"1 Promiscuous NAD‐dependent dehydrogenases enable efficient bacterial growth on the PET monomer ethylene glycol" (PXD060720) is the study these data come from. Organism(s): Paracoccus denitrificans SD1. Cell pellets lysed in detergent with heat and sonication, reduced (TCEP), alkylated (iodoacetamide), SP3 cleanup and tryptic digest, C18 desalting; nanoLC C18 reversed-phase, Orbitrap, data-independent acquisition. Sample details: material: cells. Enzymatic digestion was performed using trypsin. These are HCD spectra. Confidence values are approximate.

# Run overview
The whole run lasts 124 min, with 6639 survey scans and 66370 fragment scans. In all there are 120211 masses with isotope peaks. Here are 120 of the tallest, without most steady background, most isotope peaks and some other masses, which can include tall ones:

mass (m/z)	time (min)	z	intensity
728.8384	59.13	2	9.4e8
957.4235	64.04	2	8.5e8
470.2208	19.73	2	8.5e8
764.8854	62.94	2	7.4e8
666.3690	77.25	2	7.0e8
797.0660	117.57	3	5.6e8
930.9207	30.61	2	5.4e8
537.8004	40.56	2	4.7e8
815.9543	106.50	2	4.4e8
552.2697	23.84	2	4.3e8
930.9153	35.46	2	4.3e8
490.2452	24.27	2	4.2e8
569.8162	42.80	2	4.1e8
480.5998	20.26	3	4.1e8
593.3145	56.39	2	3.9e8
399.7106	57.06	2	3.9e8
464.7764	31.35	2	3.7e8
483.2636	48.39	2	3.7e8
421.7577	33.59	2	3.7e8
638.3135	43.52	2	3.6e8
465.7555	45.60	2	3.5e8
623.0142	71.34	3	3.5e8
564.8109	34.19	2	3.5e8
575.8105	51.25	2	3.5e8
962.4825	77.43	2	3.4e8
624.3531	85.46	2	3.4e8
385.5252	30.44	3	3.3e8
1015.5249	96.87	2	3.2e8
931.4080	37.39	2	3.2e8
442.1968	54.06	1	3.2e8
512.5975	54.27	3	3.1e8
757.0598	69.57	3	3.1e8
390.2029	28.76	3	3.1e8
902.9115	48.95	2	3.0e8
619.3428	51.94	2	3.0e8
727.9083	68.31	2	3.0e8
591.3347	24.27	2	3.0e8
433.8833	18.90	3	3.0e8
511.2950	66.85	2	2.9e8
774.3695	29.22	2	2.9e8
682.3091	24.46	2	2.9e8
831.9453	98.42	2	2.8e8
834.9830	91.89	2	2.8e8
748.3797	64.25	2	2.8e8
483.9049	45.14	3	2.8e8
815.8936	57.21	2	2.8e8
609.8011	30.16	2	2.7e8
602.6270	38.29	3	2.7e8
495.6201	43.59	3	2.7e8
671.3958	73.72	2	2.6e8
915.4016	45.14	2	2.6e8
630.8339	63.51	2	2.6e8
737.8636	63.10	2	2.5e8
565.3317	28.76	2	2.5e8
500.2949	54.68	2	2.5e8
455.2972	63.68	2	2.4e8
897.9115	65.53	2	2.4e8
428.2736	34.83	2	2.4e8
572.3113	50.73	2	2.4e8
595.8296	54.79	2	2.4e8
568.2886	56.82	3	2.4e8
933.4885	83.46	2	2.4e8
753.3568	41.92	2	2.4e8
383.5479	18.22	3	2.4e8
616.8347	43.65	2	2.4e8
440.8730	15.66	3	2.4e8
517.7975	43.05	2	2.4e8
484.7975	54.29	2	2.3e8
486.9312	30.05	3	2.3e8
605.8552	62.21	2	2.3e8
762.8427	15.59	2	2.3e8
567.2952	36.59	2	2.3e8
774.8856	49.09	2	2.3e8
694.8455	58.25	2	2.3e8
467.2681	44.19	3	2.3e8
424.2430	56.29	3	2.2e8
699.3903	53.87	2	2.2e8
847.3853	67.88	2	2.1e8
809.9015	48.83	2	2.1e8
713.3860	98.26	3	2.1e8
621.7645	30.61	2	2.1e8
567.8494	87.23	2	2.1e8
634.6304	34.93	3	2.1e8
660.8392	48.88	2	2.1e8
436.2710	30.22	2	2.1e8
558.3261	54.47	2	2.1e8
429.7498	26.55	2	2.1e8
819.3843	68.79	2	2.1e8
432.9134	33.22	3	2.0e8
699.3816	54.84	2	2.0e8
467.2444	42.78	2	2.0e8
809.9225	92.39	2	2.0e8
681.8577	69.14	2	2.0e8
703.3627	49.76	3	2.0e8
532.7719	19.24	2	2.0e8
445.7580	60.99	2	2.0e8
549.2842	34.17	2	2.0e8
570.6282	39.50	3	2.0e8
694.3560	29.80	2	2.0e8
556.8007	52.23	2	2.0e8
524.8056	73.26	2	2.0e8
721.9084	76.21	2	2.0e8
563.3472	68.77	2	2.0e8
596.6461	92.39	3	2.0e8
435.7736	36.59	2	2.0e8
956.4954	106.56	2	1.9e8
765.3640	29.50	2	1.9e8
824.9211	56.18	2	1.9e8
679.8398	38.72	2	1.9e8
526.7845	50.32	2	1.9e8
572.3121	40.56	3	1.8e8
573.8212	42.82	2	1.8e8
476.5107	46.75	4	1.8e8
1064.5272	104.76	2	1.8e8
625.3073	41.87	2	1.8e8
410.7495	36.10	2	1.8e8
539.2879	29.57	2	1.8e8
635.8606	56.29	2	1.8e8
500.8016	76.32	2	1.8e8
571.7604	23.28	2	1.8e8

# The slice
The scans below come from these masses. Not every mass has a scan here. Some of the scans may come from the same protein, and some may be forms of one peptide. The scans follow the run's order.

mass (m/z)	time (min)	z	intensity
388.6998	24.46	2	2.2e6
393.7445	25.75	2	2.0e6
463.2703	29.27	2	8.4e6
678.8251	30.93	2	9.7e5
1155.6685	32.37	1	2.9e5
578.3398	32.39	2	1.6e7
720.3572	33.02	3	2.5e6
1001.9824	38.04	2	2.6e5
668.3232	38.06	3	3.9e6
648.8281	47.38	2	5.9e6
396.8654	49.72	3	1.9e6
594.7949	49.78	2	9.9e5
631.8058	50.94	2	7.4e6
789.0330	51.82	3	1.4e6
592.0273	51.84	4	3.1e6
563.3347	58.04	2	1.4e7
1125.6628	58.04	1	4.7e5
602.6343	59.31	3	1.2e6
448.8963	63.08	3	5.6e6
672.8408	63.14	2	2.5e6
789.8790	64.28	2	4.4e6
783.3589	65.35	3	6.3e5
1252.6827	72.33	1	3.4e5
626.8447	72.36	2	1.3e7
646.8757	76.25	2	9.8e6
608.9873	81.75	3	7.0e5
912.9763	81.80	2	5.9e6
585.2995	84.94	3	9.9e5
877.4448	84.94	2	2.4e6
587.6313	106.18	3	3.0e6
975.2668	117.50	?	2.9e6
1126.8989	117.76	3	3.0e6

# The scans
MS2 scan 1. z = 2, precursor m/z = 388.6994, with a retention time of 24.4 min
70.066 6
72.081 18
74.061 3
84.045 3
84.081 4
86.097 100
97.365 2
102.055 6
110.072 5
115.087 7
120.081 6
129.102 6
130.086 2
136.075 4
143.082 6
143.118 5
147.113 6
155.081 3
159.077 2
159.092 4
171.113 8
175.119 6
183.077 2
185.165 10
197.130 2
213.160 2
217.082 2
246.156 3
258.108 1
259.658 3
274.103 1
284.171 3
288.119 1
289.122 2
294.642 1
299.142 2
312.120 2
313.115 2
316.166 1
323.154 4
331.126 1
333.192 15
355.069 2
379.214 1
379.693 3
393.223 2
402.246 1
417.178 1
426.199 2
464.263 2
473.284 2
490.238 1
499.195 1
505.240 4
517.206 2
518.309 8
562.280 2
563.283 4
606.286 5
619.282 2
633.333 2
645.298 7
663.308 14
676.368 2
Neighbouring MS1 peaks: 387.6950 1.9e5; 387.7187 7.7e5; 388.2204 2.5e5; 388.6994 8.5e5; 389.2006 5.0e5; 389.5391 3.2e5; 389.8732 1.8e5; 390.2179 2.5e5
Best match: LGTGDWK
Certainty: high, 99%
From: serine-type D-Ala-D-Ala carboxypeptidase (Pden_2143, A1B3Z1)
Matched peaks:
m/z 74.06: imm. T
m/z 84.08: imm. K-NH3
m/z 86.10: imm. L/I
m/z 129.10: y1-H2O
m/z 130.09: y1-NH3
m/z 143.12: a2
m/z 147.11: y1
m/z 159.08: internal GT
m/z 159.09: imm. W
m/z 171.11: b2
m/z 274.10: internal TGD
m/z 294.64: y5-H2O^2
m/z 316.17: y2-NH3
m/z 323.15: y6-H2O^2
m/z 331.13: internal GTGD
m/z 333.19: y2
m/z 379.69: precursor-H2O^2
m/z 426.20: b5-H2O
m/z 505.24: y4
m/z 606.29: y5
m/z 645.30: y6-H2O
m/z 663.31: y6

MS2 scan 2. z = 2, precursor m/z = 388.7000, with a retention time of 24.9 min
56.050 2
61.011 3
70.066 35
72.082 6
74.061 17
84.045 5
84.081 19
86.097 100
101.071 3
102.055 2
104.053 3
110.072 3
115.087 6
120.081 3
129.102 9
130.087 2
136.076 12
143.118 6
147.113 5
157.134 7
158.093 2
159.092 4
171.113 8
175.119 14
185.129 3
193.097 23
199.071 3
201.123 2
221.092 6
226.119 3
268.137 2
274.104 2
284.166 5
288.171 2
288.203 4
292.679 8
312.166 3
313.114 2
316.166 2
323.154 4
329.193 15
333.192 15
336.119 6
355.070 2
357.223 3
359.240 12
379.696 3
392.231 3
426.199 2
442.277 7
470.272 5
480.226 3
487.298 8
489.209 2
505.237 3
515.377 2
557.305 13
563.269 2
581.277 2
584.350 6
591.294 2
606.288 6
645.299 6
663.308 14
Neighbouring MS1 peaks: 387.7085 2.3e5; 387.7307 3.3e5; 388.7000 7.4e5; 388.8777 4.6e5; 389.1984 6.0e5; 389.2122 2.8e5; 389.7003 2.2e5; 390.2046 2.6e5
Same precursor as scan 1. Recurring here: scan 1's b2, y1, y2, y4, y5 and y6.
Best match: LGTGDWK
Certainty: high, 99%
From: serine-type D-Ala-D-Ala carboxypeptidase (Pden_2143, A1B3Z1)
Matched peaks:
m/z 74.06: imm. T
m/z 84.08: imm. K-NH3
m/z 86.10: imm. L/I
m/z 129.10: y1-H2O
m/z 130.09: y1-NH3
m/z 143.12: a2
m/z 147.11: y1
m/z 159.09: imm. W
m/z 171.11: b2
m/z 274.10: internal TGD
m/z 316.17: y2-NH3
m/z 323.15: y6-H2O^2
m/z 333.19: y2
m/z 379.70: precursor-H2O^2
m/z 426.20: b5-H2O
m/z 505.24: y4
m/z 606.29: y5
m/z 645.30: y6-H2O
m/z 663.31: y6

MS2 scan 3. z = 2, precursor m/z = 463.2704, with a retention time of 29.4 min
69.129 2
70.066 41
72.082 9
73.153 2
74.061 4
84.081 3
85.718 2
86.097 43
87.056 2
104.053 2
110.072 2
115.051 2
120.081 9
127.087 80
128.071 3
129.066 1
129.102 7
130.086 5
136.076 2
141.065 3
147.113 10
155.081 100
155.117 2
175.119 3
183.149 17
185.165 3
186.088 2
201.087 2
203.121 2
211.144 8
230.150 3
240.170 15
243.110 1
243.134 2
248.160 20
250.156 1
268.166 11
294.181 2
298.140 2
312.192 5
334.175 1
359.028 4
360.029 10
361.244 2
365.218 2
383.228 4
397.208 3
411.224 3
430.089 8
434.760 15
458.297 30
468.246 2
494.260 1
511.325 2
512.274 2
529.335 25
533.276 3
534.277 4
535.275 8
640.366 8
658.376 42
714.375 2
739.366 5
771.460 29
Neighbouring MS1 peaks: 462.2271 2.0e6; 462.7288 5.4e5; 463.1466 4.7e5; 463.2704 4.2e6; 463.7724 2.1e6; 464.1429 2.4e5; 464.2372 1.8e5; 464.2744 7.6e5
Best match: GPIEAPITK
Certainty: high, 99%
From: serine-type D-Ala-D-Ala carboxypeptidase (Pden_2143, A1B3Z1)
Matched peaks:
m/z 70.07: imm. P
m/z 74.06: imm. T
m/z 84.08: imm. K-NH3
m/z 86.10: imm. L/I
m/z 127.09: a2
m/z 129.10: y1-H2O
m/z 130.09: y1-NH3
m/z 147.11: y1
m/z 155.08: b2
m/z 183.15: internal PI-CO
m/z 201.09: internal EA
m/z 211.14: internal PI
m/z 230.15: y2-H2O
m/z 240.17: a3
m/z 243.13: internal IE
m/z 248.16: y2
m/z 250.16: b3-H2O
m/z 268.17: b3
m/z 294.18: internal PIT-H2O
m/z 298.14: internal EAP
m/z 312.19: internal PIT
m/z 361.24: y3
m/z 383.23: internal APIT
m/z 397.21: b4
m/z 411.22: internal PIEA
m/z 434.76: y8^2
m/z 458.30: y4
m/z 468.25: b5
m/z 511.33: y5-H2O
m/z 529.34: y5
m/z 640.37: y6-H2O
m/z 658.38: y6
m/z 771.46: y7

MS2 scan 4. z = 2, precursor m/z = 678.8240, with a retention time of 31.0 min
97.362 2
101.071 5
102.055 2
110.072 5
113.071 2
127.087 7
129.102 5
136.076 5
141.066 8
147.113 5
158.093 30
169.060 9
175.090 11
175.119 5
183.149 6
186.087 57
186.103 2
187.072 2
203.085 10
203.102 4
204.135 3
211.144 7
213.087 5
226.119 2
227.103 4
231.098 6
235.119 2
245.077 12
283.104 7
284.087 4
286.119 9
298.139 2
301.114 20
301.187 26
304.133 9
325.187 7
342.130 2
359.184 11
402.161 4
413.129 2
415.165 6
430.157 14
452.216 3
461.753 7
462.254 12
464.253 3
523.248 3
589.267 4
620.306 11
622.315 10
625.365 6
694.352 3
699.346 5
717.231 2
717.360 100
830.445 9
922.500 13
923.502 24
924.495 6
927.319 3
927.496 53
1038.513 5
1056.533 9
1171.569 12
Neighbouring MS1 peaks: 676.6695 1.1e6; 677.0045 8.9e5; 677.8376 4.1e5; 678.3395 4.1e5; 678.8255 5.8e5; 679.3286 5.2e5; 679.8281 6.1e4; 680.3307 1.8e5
Best match: NADEPLPPASMSK
Certainty: high, 99%
From: serine-type D-Ala-D-Ala carboxypeptidase (Pden_2143, A1B3Z1)
Matched peaks:
m/z 102.06: imm. E
m/z 129.10: y1-H2O
m/z 147.11: y1
m/z 158.09: a2
m/z 169.06: b2-NH3
m/z 183.15: internal PL-CO
m/z 186.09: b2
m/z 187.07: internal AD
m/z 211.14: internal PL
m/z 227.10: internal EP
m/z 245.08: internal DE
m/z 283.10: b3-H2O
m/z 284.09: b3-NH3
m/z 301.11: b3
m/z 342.13: internal DEP
m/z 359.18: y7^2
m/z 402.16: a4
m/z 413.13: b4-NH3
m/z 430.16: b4
m/z 452.22: y4
m/z 464.25: y9^2
m/z 620.31: y6
m/z 699.35: y7-H2O
m/z 717.36: y7
m/z 830.45: y8
m/z 927.50: y9
m/z 1056.53: y10
m/z 1171.57: y11

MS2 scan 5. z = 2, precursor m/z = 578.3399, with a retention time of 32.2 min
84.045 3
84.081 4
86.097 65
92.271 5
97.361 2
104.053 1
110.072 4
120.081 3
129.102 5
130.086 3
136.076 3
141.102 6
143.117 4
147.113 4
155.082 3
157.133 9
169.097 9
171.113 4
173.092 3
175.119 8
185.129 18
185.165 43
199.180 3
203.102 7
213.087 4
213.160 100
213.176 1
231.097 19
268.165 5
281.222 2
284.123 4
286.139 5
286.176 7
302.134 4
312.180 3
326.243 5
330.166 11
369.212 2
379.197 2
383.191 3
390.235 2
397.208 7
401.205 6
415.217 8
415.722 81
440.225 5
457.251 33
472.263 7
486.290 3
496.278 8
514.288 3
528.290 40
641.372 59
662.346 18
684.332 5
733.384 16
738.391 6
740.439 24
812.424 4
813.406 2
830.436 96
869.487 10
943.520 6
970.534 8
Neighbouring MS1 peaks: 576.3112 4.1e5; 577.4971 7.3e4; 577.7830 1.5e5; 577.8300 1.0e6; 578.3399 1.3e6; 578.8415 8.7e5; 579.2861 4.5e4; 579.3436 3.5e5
Best match: VLIPAGSQSGVK
Certainty: high, 99%
From: serine-type D-Ala-D-Ala carboxypeptidase (Pden_2143, A1B3Z1)
Matched peaks:
m/z 84.05: imm. Q-NH3
m/z 84.08: imm. K-NH3
m/z 86.10: imm. L/I
m/z 129.10: y1-H2O
m/z 130.09: y1-NH3
m/z 141.10: internal PA-CO
m/z 147.11: y1
m/z 169.10: internal PA
m/z 185.17: a2
m/z 213.16: b2
m/z 286.18: y3-NH3
m/z 326.24: b3
m/z 390.24: y4
m/z 415.72: y9^2
m/z 472.26: y10^2
m/z 662.35: y7
m/z 733.38: y8
m/z 812.42: y9-H2O
m/z 813.41: y9-NH3
m/z 830.44: y9
m/z 943.52: y10

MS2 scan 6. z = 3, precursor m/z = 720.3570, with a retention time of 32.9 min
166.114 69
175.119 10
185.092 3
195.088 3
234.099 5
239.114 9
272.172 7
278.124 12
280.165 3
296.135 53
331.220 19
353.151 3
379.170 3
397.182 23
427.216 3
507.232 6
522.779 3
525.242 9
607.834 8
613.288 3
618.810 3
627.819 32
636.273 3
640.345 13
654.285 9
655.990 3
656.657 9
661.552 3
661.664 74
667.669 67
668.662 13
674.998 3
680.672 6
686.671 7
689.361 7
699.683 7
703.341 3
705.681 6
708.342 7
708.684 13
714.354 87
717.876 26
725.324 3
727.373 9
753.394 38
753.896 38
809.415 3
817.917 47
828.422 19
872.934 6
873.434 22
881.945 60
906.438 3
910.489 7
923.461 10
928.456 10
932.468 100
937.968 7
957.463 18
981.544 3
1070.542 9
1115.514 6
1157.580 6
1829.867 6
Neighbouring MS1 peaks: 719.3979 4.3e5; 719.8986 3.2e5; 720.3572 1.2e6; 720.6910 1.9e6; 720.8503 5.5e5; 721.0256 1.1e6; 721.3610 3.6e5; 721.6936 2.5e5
Best match: TGHTQEAGYGLVGSAVQGDRR
Certainty: high, 99%
From: serine-type D-Ala-D-Ala carboxypeptidase (Pden_2143, A1B3Z1)
Matched peaks:
m/z 166.11: y2^2
m/z 175.12: y1
m/z 195.09: internal GH
m/z 239.11: internal HT
m/z 278.12: b3-H2O
m/z 296.14: b3
m/z 331.22: y2
m/z 379.17: b4-H2O
m/z 397.18: b4
m/z 507.23: b5-H2O
m/z 522.78: y10^2
m/z 525.24: b5
m/z 607.83: y12^2
m/z 636.27: b6-H2O
m/z 654.29: b6
m/z 667.67: y19^3
m/z 686.67: y20^3
m/z 689.36: y13^2
m/z 714.35: precursor-H2O^3
m/z 717.88: y14^2
m/z 725.32: b7
m/z 753.39: y15^2
m/z 753.90: y15^2+i
m/z 817.92: y16^2
m/z 872.93: y17-H2O^2
m/z 873.43: y17-NH3^2
m/z 881.95: y17^2
m/z 923.46: y18-H2O^2
m/z 928.46: y9-NH3
m/z 932.47: y18^2
m/z 1115.51: b11
Probable second peptide in the scan: ADPSLETSPDGVPR, charge 2, m/z 720.85; its peaks: y2 272.17, y6 640.35, y7 727.37, y8 828.42, y9 957.46, y10 1070.54, y11 1157.58

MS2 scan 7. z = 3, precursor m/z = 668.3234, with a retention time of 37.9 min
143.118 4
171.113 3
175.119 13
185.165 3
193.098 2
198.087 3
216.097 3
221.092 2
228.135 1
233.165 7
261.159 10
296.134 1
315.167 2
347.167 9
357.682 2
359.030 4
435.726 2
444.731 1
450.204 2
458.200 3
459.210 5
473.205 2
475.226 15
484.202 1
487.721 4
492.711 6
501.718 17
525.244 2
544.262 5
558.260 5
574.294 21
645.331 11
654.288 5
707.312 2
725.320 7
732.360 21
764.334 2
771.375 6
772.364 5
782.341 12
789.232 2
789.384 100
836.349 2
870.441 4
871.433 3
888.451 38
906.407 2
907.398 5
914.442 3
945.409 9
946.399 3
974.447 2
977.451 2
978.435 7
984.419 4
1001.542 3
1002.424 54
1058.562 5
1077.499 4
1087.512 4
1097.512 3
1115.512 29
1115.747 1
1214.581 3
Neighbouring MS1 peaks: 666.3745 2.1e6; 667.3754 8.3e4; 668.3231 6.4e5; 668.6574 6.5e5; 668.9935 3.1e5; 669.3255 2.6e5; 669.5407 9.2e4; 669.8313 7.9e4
Relative to scan 6, the neutral mass is about 156.10 Da lighter. Shared peaks include scan 6's b3, b5, b6, b7, b11 and y1. Shifted by that mass, divided by the ion's charge: that scan's y10^2 to 444.73 (y9^2 here).
Best match: TGHTQEAGYGLVGSAVQGDR
Certainty: high, 99%
From: serine-type D-Ala-D-Ala carboxypeptidase (Pden_2143, A1B3Z1)
Matched peaks:
m/z 143.12: internal GL-CO
m/z 171.11: internal GL
m/z 175.12: y1
m/z 193.10: internal GY-CO
m/z 198.09: internal GSA-H2O
m/z 216.10: internal GSA
m/z 221.09: internal GY
m/z 228.14: internal VQ
m/z 296.13: b3
m/z 315.17: internal VGSA
m/z 347.17: y3
m/z 357.68: y7-H2O^2
m/z 435.73: y9-H2O^2
m/z 444.73: y9^2
m/z 458.20: y4-NH3
m/z 473.21: b9^2
m/z 475.23: y4
m/z 492.71: b10-H2O^2
m/z 501.72: b10^2
m/z 525.24: b5
m/z 558.26: b11^2
m/z 574.29: y5
m/z 645.33: y6
m/z 654.29: b6
m/z 707.31: b7-H2O
m/z 725.32: b7
m/z 732.36: y7
m/z 764.33: b8-H2O
m/z 771.38: y8-H2O
m/z 772.36: y8-NH3
m/z 782.34: b8
m/z 789.38: y8
m/z 870.44: y9-H2O
m/z 871.43: y9-NH3
m/z 888.45: y9
m/z 906.41: b19-NH3^2
m/z 914.44: y18-NH3^2
m/z 945.41: b9
m/z 984.42: b10-H2O
m/z 1001.54: y10
m/z 1002.42: b10
m/z 1058.56: y11
m/z 1087.51: a11
m/z 1097.51: b11-H2O
m/z 1115.51: b11
m/z 1214.58: b12

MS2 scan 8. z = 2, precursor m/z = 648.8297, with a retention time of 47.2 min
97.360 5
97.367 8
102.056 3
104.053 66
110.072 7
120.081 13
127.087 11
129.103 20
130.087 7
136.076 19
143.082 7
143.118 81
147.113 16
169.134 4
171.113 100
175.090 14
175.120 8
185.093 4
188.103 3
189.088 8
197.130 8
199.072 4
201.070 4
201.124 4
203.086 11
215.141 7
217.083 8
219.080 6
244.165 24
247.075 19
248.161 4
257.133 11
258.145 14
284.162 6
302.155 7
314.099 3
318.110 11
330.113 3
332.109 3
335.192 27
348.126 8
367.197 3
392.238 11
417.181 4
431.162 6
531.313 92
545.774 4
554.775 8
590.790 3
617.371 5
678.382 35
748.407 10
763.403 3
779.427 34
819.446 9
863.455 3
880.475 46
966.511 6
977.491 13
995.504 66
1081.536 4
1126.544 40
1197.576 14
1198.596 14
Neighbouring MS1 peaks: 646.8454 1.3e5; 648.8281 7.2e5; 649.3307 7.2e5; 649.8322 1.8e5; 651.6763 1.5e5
Best match: VAMDTTFPVSTK
Certainty: high, 99%
From: serine-type D-Ala-D-Ala carboxypeptidase (Pden_2143, A1B3Z1)
Matched peaks:
m/z 104.05: imm. M
m/z 120.08: imm. F
m/z 129.10: y1-H2O
m/z 130.09: y1-NH3
m/z 143.12: a2
m/z 147.11: y1
m/z 169.13: internal PV-CO
m/z 171.11: b2
m/z 175.09: internal AM-CO
m/z 189.09: internal ST
m/z 197.13: internal PV
m/z 199.07: internal DT-H2O
m/z 203.09: internal AM
m/z 217.08: internal DT
m/z 219.08: internal MD-CO
m/z 247.08: internal MD
m/z 248.16: y2
m/z 284.16: internal PVS
m/z 302.16: b3
m/z 318.11: internal AMD
m/z 335.19: y3
m/z 417.18: b4
m/z 531.31: y5
m/z 554.78: y10-H2O^2
m/z 590.79: y11-NH3^2
m/z 678.38: y6
m/z 779.43: y7
m/z 863.46: y8-NH3
m/z 880.48: y8
m/z 977.49: y9-H2O
m/z 995.50: y9
m/z 1126.54: y10
m/z 1197.58: y11

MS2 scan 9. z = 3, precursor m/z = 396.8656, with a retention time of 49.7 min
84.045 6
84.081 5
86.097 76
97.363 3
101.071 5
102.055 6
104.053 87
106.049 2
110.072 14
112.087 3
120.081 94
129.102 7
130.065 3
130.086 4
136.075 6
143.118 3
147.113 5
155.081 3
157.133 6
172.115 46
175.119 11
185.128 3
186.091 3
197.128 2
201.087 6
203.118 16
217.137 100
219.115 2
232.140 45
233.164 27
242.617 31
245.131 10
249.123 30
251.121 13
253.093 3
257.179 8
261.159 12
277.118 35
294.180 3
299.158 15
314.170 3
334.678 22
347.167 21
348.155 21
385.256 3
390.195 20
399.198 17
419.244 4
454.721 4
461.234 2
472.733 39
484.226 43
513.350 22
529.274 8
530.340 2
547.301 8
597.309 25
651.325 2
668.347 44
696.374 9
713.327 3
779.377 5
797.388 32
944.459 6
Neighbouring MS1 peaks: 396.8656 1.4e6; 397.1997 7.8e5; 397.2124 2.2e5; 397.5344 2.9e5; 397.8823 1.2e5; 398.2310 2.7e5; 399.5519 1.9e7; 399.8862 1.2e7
Best match: MLFEALHDGR
Certainty: high, 99%
From: serine-type D-Ala-D-Ala carboxypeptidase (Pden_2143, A1B3Z1)
Matched peaks:
m/z 84.05: imm. E-H2O
m/z 86.10: imm. L/I
m/z 102.06: imm. E
m/z 104.05: imm. M
m/z 110.07: imm. H
m/z 112.09: imm. R-NH3
m/z 120.08: imm. F
m/z 157.13: internal AL-CO
m/z 175.12: y1
m/z 185.13: internal AL
m/z 201.09: internal EA
m/z 217.14: a2
m/z 232.14: y2
m/z 233.16: internal LF-CO
m/z 242.62: y4^2
m/z 245.13: b2
m/z 249.12: internal FE-CO
m/z 253.09: internal HD
m/z 261.16: internal LF
m/z 277.12: internal FE
m/z 299.16: y5^2
m/z 314.17: internal EAL
m/z 334.68: y6^2
m/z 347.17: y3
m/z 348.16: internal FEA
m/z 390.20: y7-H2O^2
m/z 399.20: y7^2
m/z 472.73: y8^2
m/z 484.23: y4
m/z 529.27: y9^2
m/z 597.31: y5
m/z 651.33: y6-NH3
m/z 668.35: y6
m/z 779.38: y7-H2O
m/z 797.39: y7
m/z 944.46: y8

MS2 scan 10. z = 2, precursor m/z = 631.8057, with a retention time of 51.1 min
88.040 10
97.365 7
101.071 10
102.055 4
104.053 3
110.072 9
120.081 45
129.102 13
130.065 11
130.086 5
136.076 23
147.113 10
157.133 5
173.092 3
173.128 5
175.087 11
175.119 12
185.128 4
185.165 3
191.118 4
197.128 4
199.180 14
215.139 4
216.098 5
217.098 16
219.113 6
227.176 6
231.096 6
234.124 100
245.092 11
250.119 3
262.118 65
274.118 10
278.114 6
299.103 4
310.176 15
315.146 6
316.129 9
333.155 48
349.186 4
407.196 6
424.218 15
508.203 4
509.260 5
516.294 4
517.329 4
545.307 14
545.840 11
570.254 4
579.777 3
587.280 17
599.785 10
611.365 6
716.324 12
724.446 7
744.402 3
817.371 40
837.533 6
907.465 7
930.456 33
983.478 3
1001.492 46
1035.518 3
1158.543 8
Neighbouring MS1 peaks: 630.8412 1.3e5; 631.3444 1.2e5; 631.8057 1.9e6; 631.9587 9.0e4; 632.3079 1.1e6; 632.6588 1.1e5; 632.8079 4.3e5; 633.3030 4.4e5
Best match: NFALTEYNYK
Certainty: high, 99%
From: serine-type D-Ala-D-Ala carboxypeptidase (Pden_2143, A1B3Z1)
Matched peaks:
m/z 102.06: imm. E
m/z 120.08: imm. F
m/z 129.10: y1-H2O
m/z 130.09: y1-NH3
m/z 136.08: imm. Y
m/z 147.11: y1
m/z 157.13: internal AL-CO
m/z 185.13: internal AL
m/z 191.12: internal FA-CO
m/z 197.13: internal LT-H2O
m/z 215.14: internal LT
m/z 219.11: internal FA
m/z 231.10: internal TE
m/z 234.12: a2
m/z 245.09: b2-NH3
m/z 250.12: internal YN-CO
m/z 262.12: b2
m/z 278.11: internal YN
m/z 310.18: y2
m/z 315.15: b3-H2O
m/z 316.13: b3-NH3
m/z 333.16: b3
m/z 407.20: y3-NH3
m/z 424.22: y3
m/z 508.20: internal TEYN
m/z 570.25: y4-NH3
m/z 587.28: y4
m/z 716.32: y5
m/z 817.37: y6
m/z 930.46: y7
m/z 983.48: y8-H2O
m/z 1001.49: y8

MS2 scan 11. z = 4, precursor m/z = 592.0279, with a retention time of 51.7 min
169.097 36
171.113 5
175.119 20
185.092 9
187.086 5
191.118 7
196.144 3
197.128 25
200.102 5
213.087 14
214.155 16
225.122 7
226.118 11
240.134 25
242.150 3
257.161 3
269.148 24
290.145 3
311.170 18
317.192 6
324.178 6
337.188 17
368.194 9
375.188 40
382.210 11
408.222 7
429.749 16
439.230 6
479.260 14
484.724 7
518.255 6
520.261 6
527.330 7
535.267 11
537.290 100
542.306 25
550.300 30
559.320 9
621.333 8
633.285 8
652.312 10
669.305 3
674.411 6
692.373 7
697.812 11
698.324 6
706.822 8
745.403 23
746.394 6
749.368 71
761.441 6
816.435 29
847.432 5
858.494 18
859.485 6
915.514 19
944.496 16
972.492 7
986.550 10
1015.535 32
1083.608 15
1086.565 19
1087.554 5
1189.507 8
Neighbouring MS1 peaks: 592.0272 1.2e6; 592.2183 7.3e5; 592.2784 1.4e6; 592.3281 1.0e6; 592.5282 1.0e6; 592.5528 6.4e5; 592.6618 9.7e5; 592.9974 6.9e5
Best match: QLGMANSHFVNSSGWPDPQHR
Certainty: fairly high, 90%
From: serine-type D-Ala-D-Ala carboxypeptidase (Pden_2143, A1B3Z1)
Matched peaks:
m/z 175.12: y1
m/z 214.16: a2
m/z 225.12: b2-NH3
m/z 242.15: b2
m/z 269.15: y4^2
m/z 375.19: y6^2
m/z 484.72: b9-H2O^2
m/z 520.26: y4-NH3
m/z 537.29: y4
m/z 652.31: y5
m/z 706.82: b14-H2O^2
m/z 749.37: y6
Probable second peptide in the scan: AAPAPAAAAPAGPSAETILK, charge 3, m/z 592.33; its peaks: b3 240.13, b4 311.17, b5 408.22, b6 479.26, b7 550.30, b8 621.33, y6 674.41, b9 692.37, y7 761.44, y8 858.49, y9 915.51, y10 986.55, y11 1083.61

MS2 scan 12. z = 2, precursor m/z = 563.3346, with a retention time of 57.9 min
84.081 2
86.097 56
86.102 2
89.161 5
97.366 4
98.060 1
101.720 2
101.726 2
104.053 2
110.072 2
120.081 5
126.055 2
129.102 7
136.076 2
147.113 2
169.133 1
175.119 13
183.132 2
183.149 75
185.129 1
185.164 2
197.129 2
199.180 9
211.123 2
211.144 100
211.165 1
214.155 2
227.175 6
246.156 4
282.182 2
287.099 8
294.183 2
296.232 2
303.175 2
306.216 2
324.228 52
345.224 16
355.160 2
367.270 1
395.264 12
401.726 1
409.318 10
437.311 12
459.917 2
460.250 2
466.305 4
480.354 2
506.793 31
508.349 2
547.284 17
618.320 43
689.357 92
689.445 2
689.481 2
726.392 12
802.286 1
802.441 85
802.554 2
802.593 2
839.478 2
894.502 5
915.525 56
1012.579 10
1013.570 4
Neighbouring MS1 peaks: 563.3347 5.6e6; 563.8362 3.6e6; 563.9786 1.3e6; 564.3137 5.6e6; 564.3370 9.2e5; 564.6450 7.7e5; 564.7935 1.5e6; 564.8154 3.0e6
Best match: LPLLAASDVAR
Certainty: high, 99%
From: serine-type D-Ala-D-Ala carboxypeptidase (Pden_2143, A1B3Z1)
Matched peaks:
m/z 86.10: imm. L/I
m/z 175.12: y1
m/z 183.15: a2
m/z 185.13: internal LA
m/z 199.18: internal LL-CO
m/z 211.14: b2
m/z 227.18: internal LL
m/z 246.16: y2
m/z 296.23: a3
m/z 306.22: b3-H2O
m/z 324.23: b3
m/z 345.22: y3
m/z 395.26: internal PLLA
m/z 401.73: y8^2
m/z 409.32: a4
m/z 437.31: b4
m/z 460.25: y4
m/z 466.31: internal PLLAA
m/z 480.35: a5
m/z 506.79: y10^2
m/z 508.35: b5
m/z 547.28: y5
m/z 618.32: y6
m/z 689.36: y7
m/z 802.44: y8
m/z 915.53: y9
m/z 1012.58: y10

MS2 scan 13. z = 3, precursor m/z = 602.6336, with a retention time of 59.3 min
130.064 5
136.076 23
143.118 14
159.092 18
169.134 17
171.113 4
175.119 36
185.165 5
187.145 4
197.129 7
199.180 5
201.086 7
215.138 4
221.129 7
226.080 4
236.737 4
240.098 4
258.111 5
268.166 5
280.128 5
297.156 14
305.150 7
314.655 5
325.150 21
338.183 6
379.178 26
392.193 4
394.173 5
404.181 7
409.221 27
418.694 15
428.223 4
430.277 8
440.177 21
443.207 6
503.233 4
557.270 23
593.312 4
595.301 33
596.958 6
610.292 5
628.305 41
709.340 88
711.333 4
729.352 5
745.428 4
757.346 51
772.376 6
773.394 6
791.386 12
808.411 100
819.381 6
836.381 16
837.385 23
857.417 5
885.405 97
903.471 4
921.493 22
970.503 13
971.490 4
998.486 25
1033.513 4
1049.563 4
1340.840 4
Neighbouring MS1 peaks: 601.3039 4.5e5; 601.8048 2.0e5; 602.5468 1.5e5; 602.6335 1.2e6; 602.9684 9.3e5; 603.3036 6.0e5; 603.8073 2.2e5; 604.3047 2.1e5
Best match: ARAEEAEQIVNWAYR
Certainty: high, 99%
From: serine-type D-Ala-D-Ala carboxypeptidase (Pden_2143, A1B3Z1)
Matched peaks:
m/z 136.08: imm. Y
m/z 159.09: imm. W
m/z 175.12: y1
m/z 201.09: internal AE
m/z 240.10: internal EQ-H2O
m/z 258.11: internal EQ
m/z 314.66: b6^2
m/z 338.18: y2
m/z 379.18: b7^2
m/z 392.19: y3-NH3
m/z 409.22: y3
m/z 428.22: b4
m/z 443.21: b8^2
m/z 557.27: b5
m/z 595.30: y4
m/z 596.96: precursor-NH3^3
m/z 610.29: b6-H2O
m/z 628.31: b6
m/z 709.34: y5
m/z 729.35: a7
m/z 757.35: b7
m/z 791.39: y6-NH3
m/z 808.41: y6
m/z 857.42: a8
m/z 885.41: b8
m/z 921.49: y7
m/z 998.49: b9
m/z 1049.56: y8

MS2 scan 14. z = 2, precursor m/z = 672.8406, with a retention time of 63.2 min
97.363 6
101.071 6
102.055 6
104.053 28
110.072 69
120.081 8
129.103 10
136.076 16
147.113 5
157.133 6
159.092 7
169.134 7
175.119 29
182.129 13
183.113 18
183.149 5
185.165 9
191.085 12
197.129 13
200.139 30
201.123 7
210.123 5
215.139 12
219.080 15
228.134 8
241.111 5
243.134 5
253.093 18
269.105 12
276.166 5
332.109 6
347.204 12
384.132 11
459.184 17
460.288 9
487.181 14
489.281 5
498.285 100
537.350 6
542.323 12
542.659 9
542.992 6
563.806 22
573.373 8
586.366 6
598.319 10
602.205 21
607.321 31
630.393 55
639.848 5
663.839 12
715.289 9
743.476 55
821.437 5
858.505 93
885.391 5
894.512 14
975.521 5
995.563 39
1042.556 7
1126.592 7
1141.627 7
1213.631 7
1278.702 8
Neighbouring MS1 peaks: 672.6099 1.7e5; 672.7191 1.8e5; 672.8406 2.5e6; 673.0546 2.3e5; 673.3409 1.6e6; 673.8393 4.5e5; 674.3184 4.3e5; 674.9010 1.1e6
Best match: MSMHDLGLLATR
Certainty: high, 99%
From: serine-type D-Ala-D-Ala carboxypeptidase (Pden_2143, A1B3Z1)
Matched peaks:
m/z 104.05: imm. M
m/z 110.07: imm. H
m/z 175.12: y1
m/z 191.09: a2
m/z 219.08: b2
m/z 241.11: internal MH-CO
m/z 253.09: internal HD
m/z 269.11: internal MH
m/z 276.17: y2
m/z 332.11: b3-H2O
m/z 347.20: y3
m/z 384.13: internal MHD
m/z 459.18: a4
m/z 460.29: y4
m/z 487.18: b4
m/z 489.28: y9-H2O^2
m/z 498.29: y9^2
m/z 563.81: y10^2
m/z 573.37: y5
m/z 598.32: y11-H2O^2
m/z 602.21: b5
m/z 607.32: y11^2
m/z 630.39: y6
m/z 663.84: precursor-H2O^2
m/z 715.29: b6
m/z 743.48: y7
m/z 858.51: y8
m/z 885.39: b8
m/z 995.56: y9
m/z 1213.63: y11

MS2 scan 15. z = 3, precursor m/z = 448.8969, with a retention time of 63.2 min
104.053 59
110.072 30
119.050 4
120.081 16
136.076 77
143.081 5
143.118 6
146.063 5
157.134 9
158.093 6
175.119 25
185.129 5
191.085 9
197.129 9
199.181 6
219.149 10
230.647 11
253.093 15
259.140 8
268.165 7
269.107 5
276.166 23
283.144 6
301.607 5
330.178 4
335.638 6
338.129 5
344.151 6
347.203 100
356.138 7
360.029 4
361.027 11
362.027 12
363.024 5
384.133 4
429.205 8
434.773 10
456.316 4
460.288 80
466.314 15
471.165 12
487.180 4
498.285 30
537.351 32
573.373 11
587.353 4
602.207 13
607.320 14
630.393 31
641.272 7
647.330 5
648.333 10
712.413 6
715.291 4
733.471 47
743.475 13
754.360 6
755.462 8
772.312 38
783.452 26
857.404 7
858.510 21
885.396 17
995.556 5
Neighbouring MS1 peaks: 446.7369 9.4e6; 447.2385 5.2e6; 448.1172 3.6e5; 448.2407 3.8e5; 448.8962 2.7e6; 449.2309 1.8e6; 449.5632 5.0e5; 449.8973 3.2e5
The same neutral mass as scan 14, in a different charge state and at about the same time. The peaks in common include scan 14's y4, y5, y6, y7, y8, y9, y9^2 and y11^2.
Best match: MSMHDLGLLATR
Certainty: high, 99%
From: serine-type D-Ala-D-Ala carboxypeptidase (Pden_2143, A1B3Z1)
Matched peaks:
m/z 104.05: imm. M
m/z 110.07: imm. H
m/z 157.13: internal LA-CO
m/z 158.09: y1-NH3
m/z 175.12: y1
m/z 185.13: internal LA
m/z 191.09: a2
m/z 230.65: y4^2
m/z 253.09: internal HD
m/z 259.14: y2-NH3
m/z 269.11: internal MH
m/z 276.17: y2
m/z 301.61: b5^2
m/z 330.18: y3-NH3
m/z 338.13: internal SMH-H2O
m/z 347.20: y3
m/z 356.14: internal SMH
m/z 384.13: internal MHD
m/z 460.29: y4
m/z 471.17: internal SMHD
m/z 487.18: b4
m/z 498.29: y9^2
m/z 573.37: y5
m/z 602.21: b5
m/z 607.32: y11^2
m/z 630.39: y6
m/z 715.29: b6
m/z 743.48: y7
m/z 772.31: b7
m/z 857.40: a8
m/z 858.51: y8
m/z 885.40: b8
m/z 995.56: y9

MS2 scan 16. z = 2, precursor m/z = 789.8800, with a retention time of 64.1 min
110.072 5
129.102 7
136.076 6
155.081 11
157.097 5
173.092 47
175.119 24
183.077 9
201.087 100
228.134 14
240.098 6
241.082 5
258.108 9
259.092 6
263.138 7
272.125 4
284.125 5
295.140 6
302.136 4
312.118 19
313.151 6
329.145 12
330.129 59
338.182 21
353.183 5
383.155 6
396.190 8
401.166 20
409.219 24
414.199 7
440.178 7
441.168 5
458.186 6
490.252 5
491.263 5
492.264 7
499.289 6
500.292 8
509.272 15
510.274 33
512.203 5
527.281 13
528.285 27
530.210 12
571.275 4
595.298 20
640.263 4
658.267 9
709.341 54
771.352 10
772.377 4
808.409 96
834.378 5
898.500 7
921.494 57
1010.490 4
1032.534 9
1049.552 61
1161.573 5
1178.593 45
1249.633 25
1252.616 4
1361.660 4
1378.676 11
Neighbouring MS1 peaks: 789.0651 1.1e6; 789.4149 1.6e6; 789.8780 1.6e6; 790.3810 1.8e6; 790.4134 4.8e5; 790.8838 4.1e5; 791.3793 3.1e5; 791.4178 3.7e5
Relative to scan 13, the neutral mass is about 227.13 Da lighter. The peaks in common include scan 13's y1, y2, y3, y4, y5, y6, y7 and y8. Shifted by that mass: that scan's b4 to 201.09 (b2 here), b5 to 330.13 (b3 here), b6 to 401.17 (b4 here), b7 to 530.21 (b5 here), b8 to 658.27 (b6 here).
Best match: AEEAEQIVNWAYR
Certainty: high, 99%
From: serine-type D-Ala-D-Ala carboxypeptidase (Pden_2143, A1B3Z1)
Matched peaks:
m/z 136.08: imm. Y
m/z 173.09: a2
m/z 175.12: y1
m/z 183.08: b2-H2O
m/z 201.09: b2
m/z 240.10: internal EQ-H2O
m/z 241.08: internal EE-H2O
m/z 258.11: internal EQ
m/z 259.09: internal EE
m/z 302.14: a3
m/z 312.12: b3-H2O
m/z 329.15: internal AEQ
m/z 330.13: b3
m/z 338.18: y2
m/z 383.16: b4-H2O
m/z 401.17: b4
m/z 409.22: y3
m/z 458.19: internal EAEQ
m/z 512.20: b5-H2O
m/z 530.21: b5
m/z 595.30: y4
m/z 640.26: b6-H2O
m/z 658.27: b6
m/z 709.34: y5
m/z 771.35: b7
m/z 808.41: y6
m/z 921.49: y7
m/z 1032.53: y8-NH3
m/z 1049.55: y8
m/z 1161.57: y9-NH3
m/z 1178.59: y9
m/z 1249.63: y10
m/z 1361.66: y11-NH3
m/z 1378.68: y11

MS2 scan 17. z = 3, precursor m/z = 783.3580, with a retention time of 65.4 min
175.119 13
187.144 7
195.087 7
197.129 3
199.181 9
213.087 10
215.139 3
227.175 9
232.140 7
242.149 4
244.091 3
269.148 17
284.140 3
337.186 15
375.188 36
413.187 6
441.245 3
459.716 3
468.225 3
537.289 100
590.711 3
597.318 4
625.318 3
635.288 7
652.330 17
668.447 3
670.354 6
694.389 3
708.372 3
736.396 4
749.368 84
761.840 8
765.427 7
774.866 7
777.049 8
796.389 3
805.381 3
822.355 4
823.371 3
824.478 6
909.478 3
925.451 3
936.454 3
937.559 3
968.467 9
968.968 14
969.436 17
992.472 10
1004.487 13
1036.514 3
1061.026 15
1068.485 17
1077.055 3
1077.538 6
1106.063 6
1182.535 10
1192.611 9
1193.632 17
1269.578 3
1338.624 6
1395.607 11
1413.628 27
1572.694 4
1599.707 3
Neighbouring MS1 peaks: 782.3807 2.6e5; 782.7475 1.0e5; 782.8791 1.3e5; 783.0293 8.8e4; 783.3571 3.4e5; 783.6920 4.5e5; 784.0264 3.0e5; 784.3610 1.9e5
Relative to scan 11, the neutral mass is about 17.03 Da lighter. Recurring here: that scan's y1, y4, y4^2, y6 and y6^2.
Best match: (pyro)-QLGMANSHFVNSSGWPDPQHR
Certainty: high, 99%
From: serine-type D-Ala-D-Ala carboxypeptidase (Pden_2143, A1B3Z1)
Matched peaks:
m/z 175.12: y1
m/z 197.13: a2
m/z 213.09: internal PD
m/z 269.15: y4^2
m/z 284.14: internal WP
m/z 375.19: y6^2
m/z 413.19: b4
m/z 459.72: y7-NH3^2
m/z 468.23: y7^2
m/z 537.29: y4
m/z 635.29: b12^2
m/z 749.37: y6
m/z 822.36: b8
m/z 969.44: b9
m/z 992.47: y8
m/z 1068.49: b10
m/z 1182.54: b11
m/z 1269.58: b12
m/z 1395.61: b14-H2O
m/z 1413.63: b14
m/z 1599.71: b15

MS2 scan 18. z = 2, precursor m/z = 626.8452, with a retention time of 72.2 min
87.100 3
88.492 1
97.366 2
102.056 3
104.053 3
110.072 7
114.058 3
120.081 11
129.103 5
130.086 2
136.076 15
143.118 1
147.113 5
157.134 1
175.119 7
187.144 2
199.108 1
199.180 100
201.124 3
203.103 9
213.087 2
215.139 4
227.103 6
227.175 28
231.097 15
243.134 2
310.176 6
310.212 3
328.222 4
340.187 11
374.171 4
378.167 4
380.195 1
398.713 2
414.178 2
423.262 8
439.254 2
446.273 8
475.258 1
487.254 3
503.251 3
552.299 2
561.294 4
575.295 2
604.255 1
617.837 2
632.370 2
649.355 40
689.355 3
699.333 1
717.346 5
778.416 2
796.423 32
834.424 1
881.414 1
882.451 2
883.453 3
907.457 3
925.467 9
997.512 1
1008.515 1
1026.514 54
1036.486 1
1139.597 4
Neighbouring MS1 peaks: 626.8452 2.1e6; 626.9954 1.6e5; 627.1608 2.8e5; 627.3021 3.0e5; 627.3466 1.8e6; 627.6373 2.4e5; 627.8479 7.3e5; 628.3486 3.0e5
Best match: LITEFPELYK
Certainty: high, 99%
From: serine-type D-Ala-D-Ala carboxypeptidase (Pden_2143, A1B3Z1)
Matched peaks:
m/z 102.06: imm. E
m/z 120.08: imm. F
m/z 129.10: y1-H2O
m/z 130.09: y1-NH3
m/z 136.08: imm. Y
m/z 147.11: y1
m/z 187.14: internal IT-CO
m/z 199.11: internal PE-CO
m/z 199.18: a2
m/z 203.10: internal TE-CO
m/z 213.09: internal TE-H2O
m/z 215.14: internal IT
m/z 227.10: internal PE
m/z 227.18: b2
m/z 231.10: internal TE
m/z 243.13: internal EL
m/z 310.18: y2
m/z 310.21: b3-H2O
m/z 328.22: b3
m/z 340.19: internal PEL
m/z 374.17: internal EFP
m/z 378.17: internal TEF
m/z 398.71: y6^2
m/z 423.26: y3
m/z 439.25: b4-H2O
m/z 487.25: internal FPEL
m/z 503.25: internal PELY
m/z 552.30: y4
m/z 561.29: y9-H2O^2
m/z 617.84: precursor-H2O^2
m/z 649.36: y5
m/z 778.42: y6-H2O
m/z 796.42: y6
m/z 907.46: y7-H2O
m/z 925.47: y7
m/z 1026.51: y8
m/z 1139.60: y9

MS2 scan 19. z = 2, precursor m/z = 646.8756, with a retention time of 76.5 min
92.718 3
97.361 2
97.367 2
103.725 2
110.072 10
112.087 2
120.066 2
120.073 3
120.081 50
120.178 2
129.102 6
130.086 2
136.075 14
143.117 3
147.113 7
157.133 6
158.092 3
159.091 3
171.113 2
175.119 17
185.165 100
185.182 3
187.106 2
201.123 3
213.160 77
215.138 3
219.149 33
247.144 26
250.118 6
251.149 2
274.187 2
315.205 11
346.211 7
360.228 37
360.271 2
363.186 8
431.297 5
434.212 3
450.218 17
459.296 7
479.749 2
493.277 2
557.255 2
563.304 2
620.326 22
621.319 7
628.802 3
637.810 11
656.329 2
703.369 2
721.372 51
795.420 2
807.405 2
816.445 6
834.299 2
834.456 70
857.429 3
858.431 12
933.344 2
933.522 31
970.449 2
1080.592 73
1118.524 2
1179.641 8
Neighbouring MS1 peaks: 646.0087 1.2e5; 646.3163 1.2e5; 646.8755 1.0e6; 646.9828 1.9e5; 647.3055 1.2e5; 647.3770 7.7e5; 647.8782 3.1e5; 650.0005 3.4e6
Best match: IVFVITGLSSEK
Certainty: high, 99%
From: serine-type D-Ala-D-Ala carboxypeptidase (Pden_2143, A1B3Z1)
Matched peaks:
m/z 120.08: imm. F
m/z 129.10: y1-H2O
m/z 130.09: y1-NH3
m/z 143.12: internal GL-CO
m/z 147.11: y1
m/z 171.11: internal GL
m/z 185.17: a2
m/z 201.12: internal LS
m/z 213.16: b2
m/z 215.14: internal IT
m/z 219.15: internal VF-CO
m/z 247.14: internal VF
m/z 346.21: internal VFV
m/z 360.23: b3
m/z 363.19: y3
m/z 450.22: y4
m/z 459.30: b4
m/z 563.30: y5
m/z 620.33: y6
m/z 721.37: y7
m/z 816.45: y8-H2O
m/z 834.46: y8
m/z 933.52: y9
m/z 1080.59: y10

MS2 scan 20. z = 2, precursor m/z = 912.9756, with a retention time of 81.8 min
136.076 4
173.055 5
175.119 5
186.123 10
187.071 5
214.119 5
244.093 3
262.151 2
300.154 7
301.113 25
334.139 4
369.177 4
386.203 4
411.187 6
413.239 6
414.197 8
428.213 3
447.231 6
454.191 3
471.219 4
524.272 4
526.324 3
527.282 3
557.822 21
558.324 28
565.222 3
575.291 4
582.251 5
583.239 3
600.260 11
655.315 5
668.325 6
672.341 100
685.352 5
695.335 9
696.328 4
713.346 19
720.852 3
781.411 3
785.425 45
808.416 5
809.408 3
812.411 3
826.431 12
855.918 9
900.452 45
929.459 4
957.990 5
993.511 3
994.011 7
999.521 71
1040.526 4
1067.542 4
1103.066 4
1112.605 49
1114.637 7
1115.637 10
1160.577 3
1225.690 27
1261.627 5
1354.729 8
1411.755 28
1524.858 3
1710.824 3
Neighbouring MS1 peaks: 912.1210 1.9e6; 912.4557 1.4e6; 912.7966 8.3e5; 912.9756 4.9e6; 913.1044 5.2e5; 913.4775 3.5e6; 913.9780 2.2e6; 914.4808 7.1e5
Best match: GDQLGELIVDIPGAGQSR
Certainty: high, 99%
From: serine-type D-Ala-D-Ala carboxypeptidase (Pden_2143, A1B3Z1)
Matched peaks:
m/z 173.06: b2
m/z 175.12: y1
m/z 187.07: internal GE
m/z 244.09: internal DQ
m/z 262.15: y2
m/z 300.15: internal LGE
m/z 301.11: b3
m/z 386.20: a4
m/z 413.24: internal LGEL
m/z 414.20: b4
m/z 428.21: internal QLGE
m/z 447.23: y4
m/z 454.19: b5-NH3
m/z 471.22: b5
m/z 575.29: y6
m/z 582.25: b6-H2O
m/z 583.24: b6-NH3
m/z 600.26: b6
m/z 655.32: y7-NH3
m/z 672.34: y7
m/z 685.35: a7
m/z 695.34: b7-H2O
m/z 713.35: b7
m/z 785.43: y8
m/z 808.42: b8-H2O
m/z 809.41: b8-NH3
m/z 826.43: b8
m/z 900.45: y9
m/z 999.52: y10
m/z 1040.53: b10
m/z 1112.61: y11
m/z 1225.69: y12
m/z 1354.73: y13
m/z 1411.76: y14

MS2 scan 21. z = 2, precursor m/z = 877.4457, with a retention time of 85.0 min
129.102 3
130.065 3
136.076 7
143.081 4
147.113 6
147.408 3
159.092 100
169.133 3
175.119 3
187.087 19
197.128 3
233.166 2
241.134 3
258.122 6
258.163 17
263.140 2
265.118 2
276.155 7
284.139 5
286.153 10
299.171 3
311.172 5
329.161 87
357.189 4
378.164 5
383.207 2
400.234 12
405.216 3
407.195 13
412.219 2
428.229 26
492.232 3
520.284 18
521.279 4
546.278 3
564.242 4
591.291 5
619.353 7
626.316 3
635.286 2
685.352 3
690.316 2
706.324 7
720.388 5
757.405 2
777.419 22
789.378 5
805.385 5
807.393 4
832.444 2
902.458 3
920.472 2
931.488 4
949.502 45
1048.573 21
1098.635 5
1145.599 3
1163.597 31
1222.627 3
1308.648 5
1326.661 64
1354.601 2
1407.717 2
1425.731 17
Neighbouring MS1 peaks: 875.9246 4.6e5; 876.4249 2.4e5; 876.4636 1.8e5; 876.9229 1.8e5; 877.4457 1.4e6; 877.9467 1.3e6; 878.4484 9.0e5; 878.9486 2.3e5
Best match: AAWVYDVATGTVLMEK
Certainty: high, 99%
From: serine-type D-Ala-D-Ala carboxypeptidase (Pden_2143, A1B3Z1)
Matched peaks:
m/z 129.10: y1-H2O
m/z 136.08: imm. Y
m/z 143.08: b2
m/z 147.11: y1
m/z 159.09: imm. W
m/z 258.12: internal AW
m/z 263.14: internal VY
m/z 276.16: y2
m/z 286.15: internal WV
m/z 329.16: b3
m/z 357.19: internal AWV
m/z 378.16: internal VYD
m/z 400.23: a4
m/z 407.20: y3
m/z 428.23: b4
m/z 520.28: y4
m/z 564.24: internal WVYD
m/z 591.29: b5
m/z 619.35: y5
m/z 706.32: b6
m/z 720.39: y6
m/z 777.42: y7
m/z 805.39: b7
m/z 931.49: y9-H2O
m/z 949.50: y9
m/z 1048.57: y10
m/z 1145.60: y11-H2O
m/z 1163.60: y11
m/z 1308.65: y12-H2O
m/z 1326.66: y12
m/z 1407.72: y13-H2O
m/z 1425.73: y13

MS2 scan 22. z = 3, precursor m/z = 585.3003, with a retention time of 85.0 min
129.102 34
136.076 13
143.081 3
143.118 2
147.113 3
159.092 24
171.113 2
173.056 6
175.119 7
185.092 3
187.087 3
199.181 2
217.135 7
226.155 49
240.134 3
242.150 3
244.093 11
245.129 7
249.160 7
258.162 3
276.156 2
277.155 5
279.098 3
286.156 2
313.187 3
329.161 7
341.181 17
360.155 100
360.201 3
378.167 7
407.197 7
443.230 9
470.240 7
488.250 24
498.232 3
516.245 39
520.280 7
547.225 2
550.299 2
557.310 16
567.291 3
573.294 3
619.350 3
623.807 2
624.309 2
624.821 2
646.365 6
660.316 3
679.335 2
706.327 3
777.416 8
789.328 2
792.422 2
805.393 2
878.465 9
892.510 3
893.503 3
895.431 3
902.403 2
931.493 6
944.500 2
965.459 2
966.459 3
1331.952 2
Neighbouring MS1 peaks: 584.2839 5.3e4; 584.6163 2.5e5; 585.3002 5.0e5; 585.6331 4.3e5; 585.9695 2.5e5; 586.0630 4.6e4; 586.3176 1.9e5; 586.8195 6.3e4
The same neutral mass as scan 21, in a different charge state and at about the same time. The peaks in common include that scan's b6, b7, y1, y2, y3, y4, y5 and y7.
Best match: AAWVYDVATGTVLMEK
Certainty: high, 99%
From: serine-type D-Ala-D-Ala carboxypeptidase (Pden_2143, A1B3Z1)
Matched peaks:
m/z 129.10: y1-H2O
m/z 136.08: imm. Y
m/z 143.08: b2
m/z 147.11: y1
m/z 159.09: imm. W
m/z 276.16: y2
m/z 329.16: b3
m/z 407.20: y3
m/z 520.28: y4
m/z 573.29: y11-H2O^2
m/z 619.35: y5
m/z 706.33: b6
m/z 777.42: y7
m/z 805.39: b7
m/z 878.47: y8
m/z 931.49: y9-H2O

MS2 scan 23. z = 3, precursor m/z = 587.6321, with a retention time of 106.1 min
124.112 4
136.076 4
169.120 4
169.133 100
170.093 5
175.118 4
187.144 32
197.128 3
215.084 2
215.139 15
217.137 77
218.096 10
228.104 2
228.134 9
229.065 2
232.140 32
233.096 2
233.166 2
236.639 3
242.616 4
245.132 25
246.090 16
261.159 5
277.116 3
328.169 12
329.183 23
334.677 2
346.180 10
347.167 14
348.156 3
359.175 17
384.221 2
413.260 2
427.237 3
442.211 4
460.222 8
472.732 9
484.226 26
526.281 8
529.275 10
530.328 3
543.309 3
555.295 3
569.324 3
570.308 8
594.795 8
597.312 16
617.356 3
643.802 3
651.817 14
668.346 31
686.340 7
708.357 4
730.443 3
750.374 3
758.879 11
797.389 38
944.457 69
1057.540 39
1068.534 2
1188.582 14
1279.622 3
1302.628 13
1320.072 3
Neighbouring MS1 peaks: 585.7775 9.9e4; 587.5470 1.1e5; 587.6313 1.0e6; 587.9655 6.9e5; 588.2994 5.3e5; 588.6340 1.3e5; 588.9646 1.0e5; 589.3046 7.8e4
Compared with scan 9, the neutral mass is about 572.30 Da heavier. Shared peaks include that scan's y4^2, y5, y6, y6^2, y7, y8, y8^2 and y9^2.
Best match: LMTLNMLFEALHDGR
Certainty: high, 99%
From: serine-type D-Ala-D-Ala carboxypeptidase (Pden_2143, A1B3Z1)
Matched peaks:
m/z 175.12: y1
m/z 187.14: internal TL-CO
m/z 197.13: internal TL-H2O
m/z 215.08: internal MT-H2O
m/z 215.14: internal TL
m/z 217.14: a2
m/z 218.10: internal NM-CO
m/z 228.13: internal LN
m/z 232.14: y2
m/z 233.10: internal MT
m/z 233.17: internal LF-CO
m/z 242.62: y4^2
m/z 245.13: b2
m/z 246.09: internal NM
m/z 261.16: internal LF
m/z 277.12: internal FE
m/z 328.17: b3-H2O
m/z 329.18: internal TLN
m/z 334.68: y6^2
m/z 346.18: b3
m/z 347.17: y3
m/z 348.16: internal FEA
m/z 359.18: internal LNM
m/z 460.22: internal MTLN
m/z 472.73: y8^2
m/z 484.23: y4
m/z 529.28: y9^2
m/z 555.30: b5-H2O
m/z 594.80: y10^2
m/z 597.31: y5
m/z 651.82: y11^2
m/z 668.35: y6
m/z 686.34: b6-H2O
m/z 708.36: y12^2
m/z 750.37: y13-NH3^2
m/z 758.88: y13^2
m/z 797.39: y7
m/z 944.46: y8
m/z 1057.54: y9
m/z 1188.58: y10
m/z 1302.63: y11

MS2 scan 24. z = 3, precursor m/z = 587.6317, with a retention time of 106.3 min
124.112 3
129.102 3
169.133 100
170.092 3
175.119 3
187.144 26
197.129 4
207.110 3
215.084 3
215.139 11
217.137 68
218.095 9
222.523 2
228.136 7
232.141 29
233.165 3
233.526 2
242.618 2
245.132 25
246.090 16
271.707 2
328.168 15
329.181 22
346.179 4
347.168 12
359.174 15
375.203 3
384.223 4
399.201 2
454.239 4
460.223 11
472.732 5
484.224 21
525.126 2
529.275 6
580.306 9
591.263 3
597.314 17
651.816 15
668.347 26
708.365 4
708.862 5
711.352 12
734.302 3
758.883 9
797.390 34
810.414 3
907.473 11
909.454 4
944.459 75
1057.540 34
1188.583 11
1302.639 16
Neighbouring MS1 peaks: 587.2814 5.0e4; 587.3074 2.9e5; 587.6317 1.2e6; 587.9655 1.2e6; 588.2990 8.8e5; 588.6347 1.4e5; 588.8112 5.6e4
The same precursor as scan 23 and at about the same time. Shared peaks include scan 23's y8^2, y9, y9^2, y10, y11, y11^2, y12^2 and y13^2.
Best match: LMTLNMLFEALHDGR
Certainty: high, 99%
From: serine-type D-Ala-D-Ala carboxypeptidase (Pden_2143, A1B3Z1)
Matched peaks:
m/z 175.12: y1
m/z 187.14: internal TL-CO
m/z 197.13: internal TL-H2O
m/z 215.14: internal TL
m/z 217.14: a2
m/z 218.10: internal NM-CO
m/z 228.14: internal LN
m/z 232.14: y2
m/z 242.62: y4^2
m/z 245.13: b2
m/z 246.09: internal NM
m/z 328.17: b3-H2O
m/z 329.18: internal TLN
m/z 346.18: b3
m/z 347.17: y3
m/z 359.17: internal LNM
m/z 399.20: y7^2
m/z 460.22: internal MTLN
m/z 472.73: y8^2
m/z 484.22: y4
m/z 529.28: y9^2
m/z 597.31: y5
m/z 651.82: y11^2
m/z 668.35: y6
m/z 708.37: y12^2
m/z 708.86: y12^2+i
m/z 758.88: y13^2
m/z 797.39: y7
m/z 944.46: y8
m/z 1057.54: y9
m/z 1188.58: y10
m/z 1302.64: y11

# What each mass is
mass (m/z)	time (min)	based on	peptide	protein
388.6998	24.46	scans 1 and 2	LGTGDWK	serine-type D-Ala-D-Ala carboxypeptidase (A1B3Z1)
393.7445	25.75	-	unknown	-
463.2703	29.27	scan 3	GPIEAPITK	serine-type D-Ala-D-Ala carboxypeptidase (A1B3Z1)
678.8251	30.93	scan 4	NADEPLPPASMSK	serine-type D-Ala-D-Ala carboxypeptidase (A1B3Z1)
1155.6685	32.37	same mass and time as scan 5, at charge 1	VLIPAGSQSGVK	serine-type D-Ala-D-Ala carboxypeptidase (A1B3Z1)
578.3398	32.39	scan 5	VLIPAGSQSGVK	serine-type D-Ala-D-Ala carboxypeptidase (A1B3Z1)
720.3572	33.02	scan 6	TGHTQEAGYGLVGSAVQGDRR	serine-type D-Ala-D-Ala carboxypeptidase (A1B3Z1)
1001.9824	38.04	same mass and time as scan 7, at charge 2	TGHTQEAGYGLVGSAVQGDR	serine-type D-Ala-D-Ala carboxypeptidase (A1B3Z1)
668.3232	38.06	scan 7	TGHTQEAGYGLVGSAVQGDR	serine-type D-Ala-D-Ala carboxypeptidase (A1B3Z1)
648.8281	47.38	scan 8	VAMDTTFPVSTK	serine-type D-Ala-D-Ala carboxypeptidase (A1B3Z1)
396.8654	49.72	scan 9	MLFEALHDGR	serine-type D-Ala-D-Ala carboxypeptidase (A1B3Z1)
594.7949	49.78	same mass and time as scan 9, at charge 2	MLFEALHDGR	serine-type D-Ala-D-Ala carboxypeptidase (A1B3Z1)
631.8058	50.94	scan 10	NFALTEYNYK	serine-type D-Ala-D-Ala carboxypeptidase (A1B3Z1)
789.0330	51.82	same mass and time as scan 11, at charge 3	QLGMANSHFVNSSGWPDPQHR	serine-type D-Ala-D-Ala carboxypeptidase (A1B3Z1)
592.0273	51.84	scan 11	QLGMANSHFVNSSGWPDPQHR	serine-type D-Ala-D-Ala carboxypeptidase (A1B3Z1)
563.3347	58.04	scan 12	LPLLAASDVAR	serine-type D-Ala-D-Ala carboxypeptidase (A1B3Z1)
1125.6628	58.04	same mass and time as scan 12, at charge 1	LPLLAASDVAR	serine-type D-Ala-D-Ala carboxypeptidase (A1B3Z1)
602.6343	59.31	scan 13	ARAEEAEQIVNWAYR	serine-type D-Ala-D-Ala carboxypeptidase (A1B3Z1)
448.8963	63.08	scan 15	MSMHDLGLLATR	serine-type D-Ala-D-Ala carboxypeptidase (A1B3Z1)
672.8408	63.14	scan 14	MSMHDLGLLATR	serine-type D-Ala-D-Ala carboxypeptidase (A1B3Z1)
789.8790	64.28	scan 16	AEEAEQIVNWAYR	serine-type D-Ala-D-Ala carboxypeptidase (A1B3Z1)
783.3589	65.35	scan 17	(pyro)-QLGMANSHFVNSSGWPDPQHR	serine-type D-Ala-D-Ala carboxypeptidase (A1B3Z1)
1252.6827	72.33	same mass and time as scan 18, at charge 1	LITEFPELYK	serine-type D-Ala-D-Ala carboxypeptidase (A1B3Z1)
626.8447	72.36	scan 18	LITEFPELYK	serine-type D-Ala-D-Ala carboxypeptidase (A1B3Z1)
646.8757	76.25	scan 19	IVFVITGLSSEK	serine-type D-Ala-D-Ala carboxypeptidase (A1B3Z1)
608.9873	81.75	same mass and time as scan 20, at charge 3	GDQLGELIVDIPGAGQSR	serine-type D-Ala-D-Ala carboxypeptidase (A1B3Z1)
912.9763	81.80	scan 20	GDQLGELIVDIPGAGQSR	serine-type D-Ala-D-Ala carboxypeptidase (A1B3Z1)
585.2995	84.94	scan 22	AAWVYDVATGTVLMEK	serine-type D-Ala-D-Ala carboxypeptidase (A1B3Z1)
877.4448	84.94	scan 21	AAWVYDVATGTVLMEK	serine-type D-Ala-D-Ala carboxypeptidase (A1B3Z1)
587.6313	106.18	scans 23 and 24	LMTLNMLFEALHDGR	serine-type D-Ala-D-Ala carboxypeptidase (A1B3Z1)
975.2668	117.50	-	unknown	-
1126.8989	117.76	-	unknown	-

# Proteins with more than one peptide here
- Scans 1, 2, 3, 4, 5, 6, 7, 8, 9, 10, 11, 12, 13, 14, 15, 16, 17, 18, 19, 20, 21, 22, 23 and 24: 19 peptides of serine-type D-Ala-D-Ala carboxypeptidase (Pden_2143, A1B3Z1). These scans cover residues 28-83, 142-194, 210-216, 222-269, 306-317 and 324-361 of its 385 residues.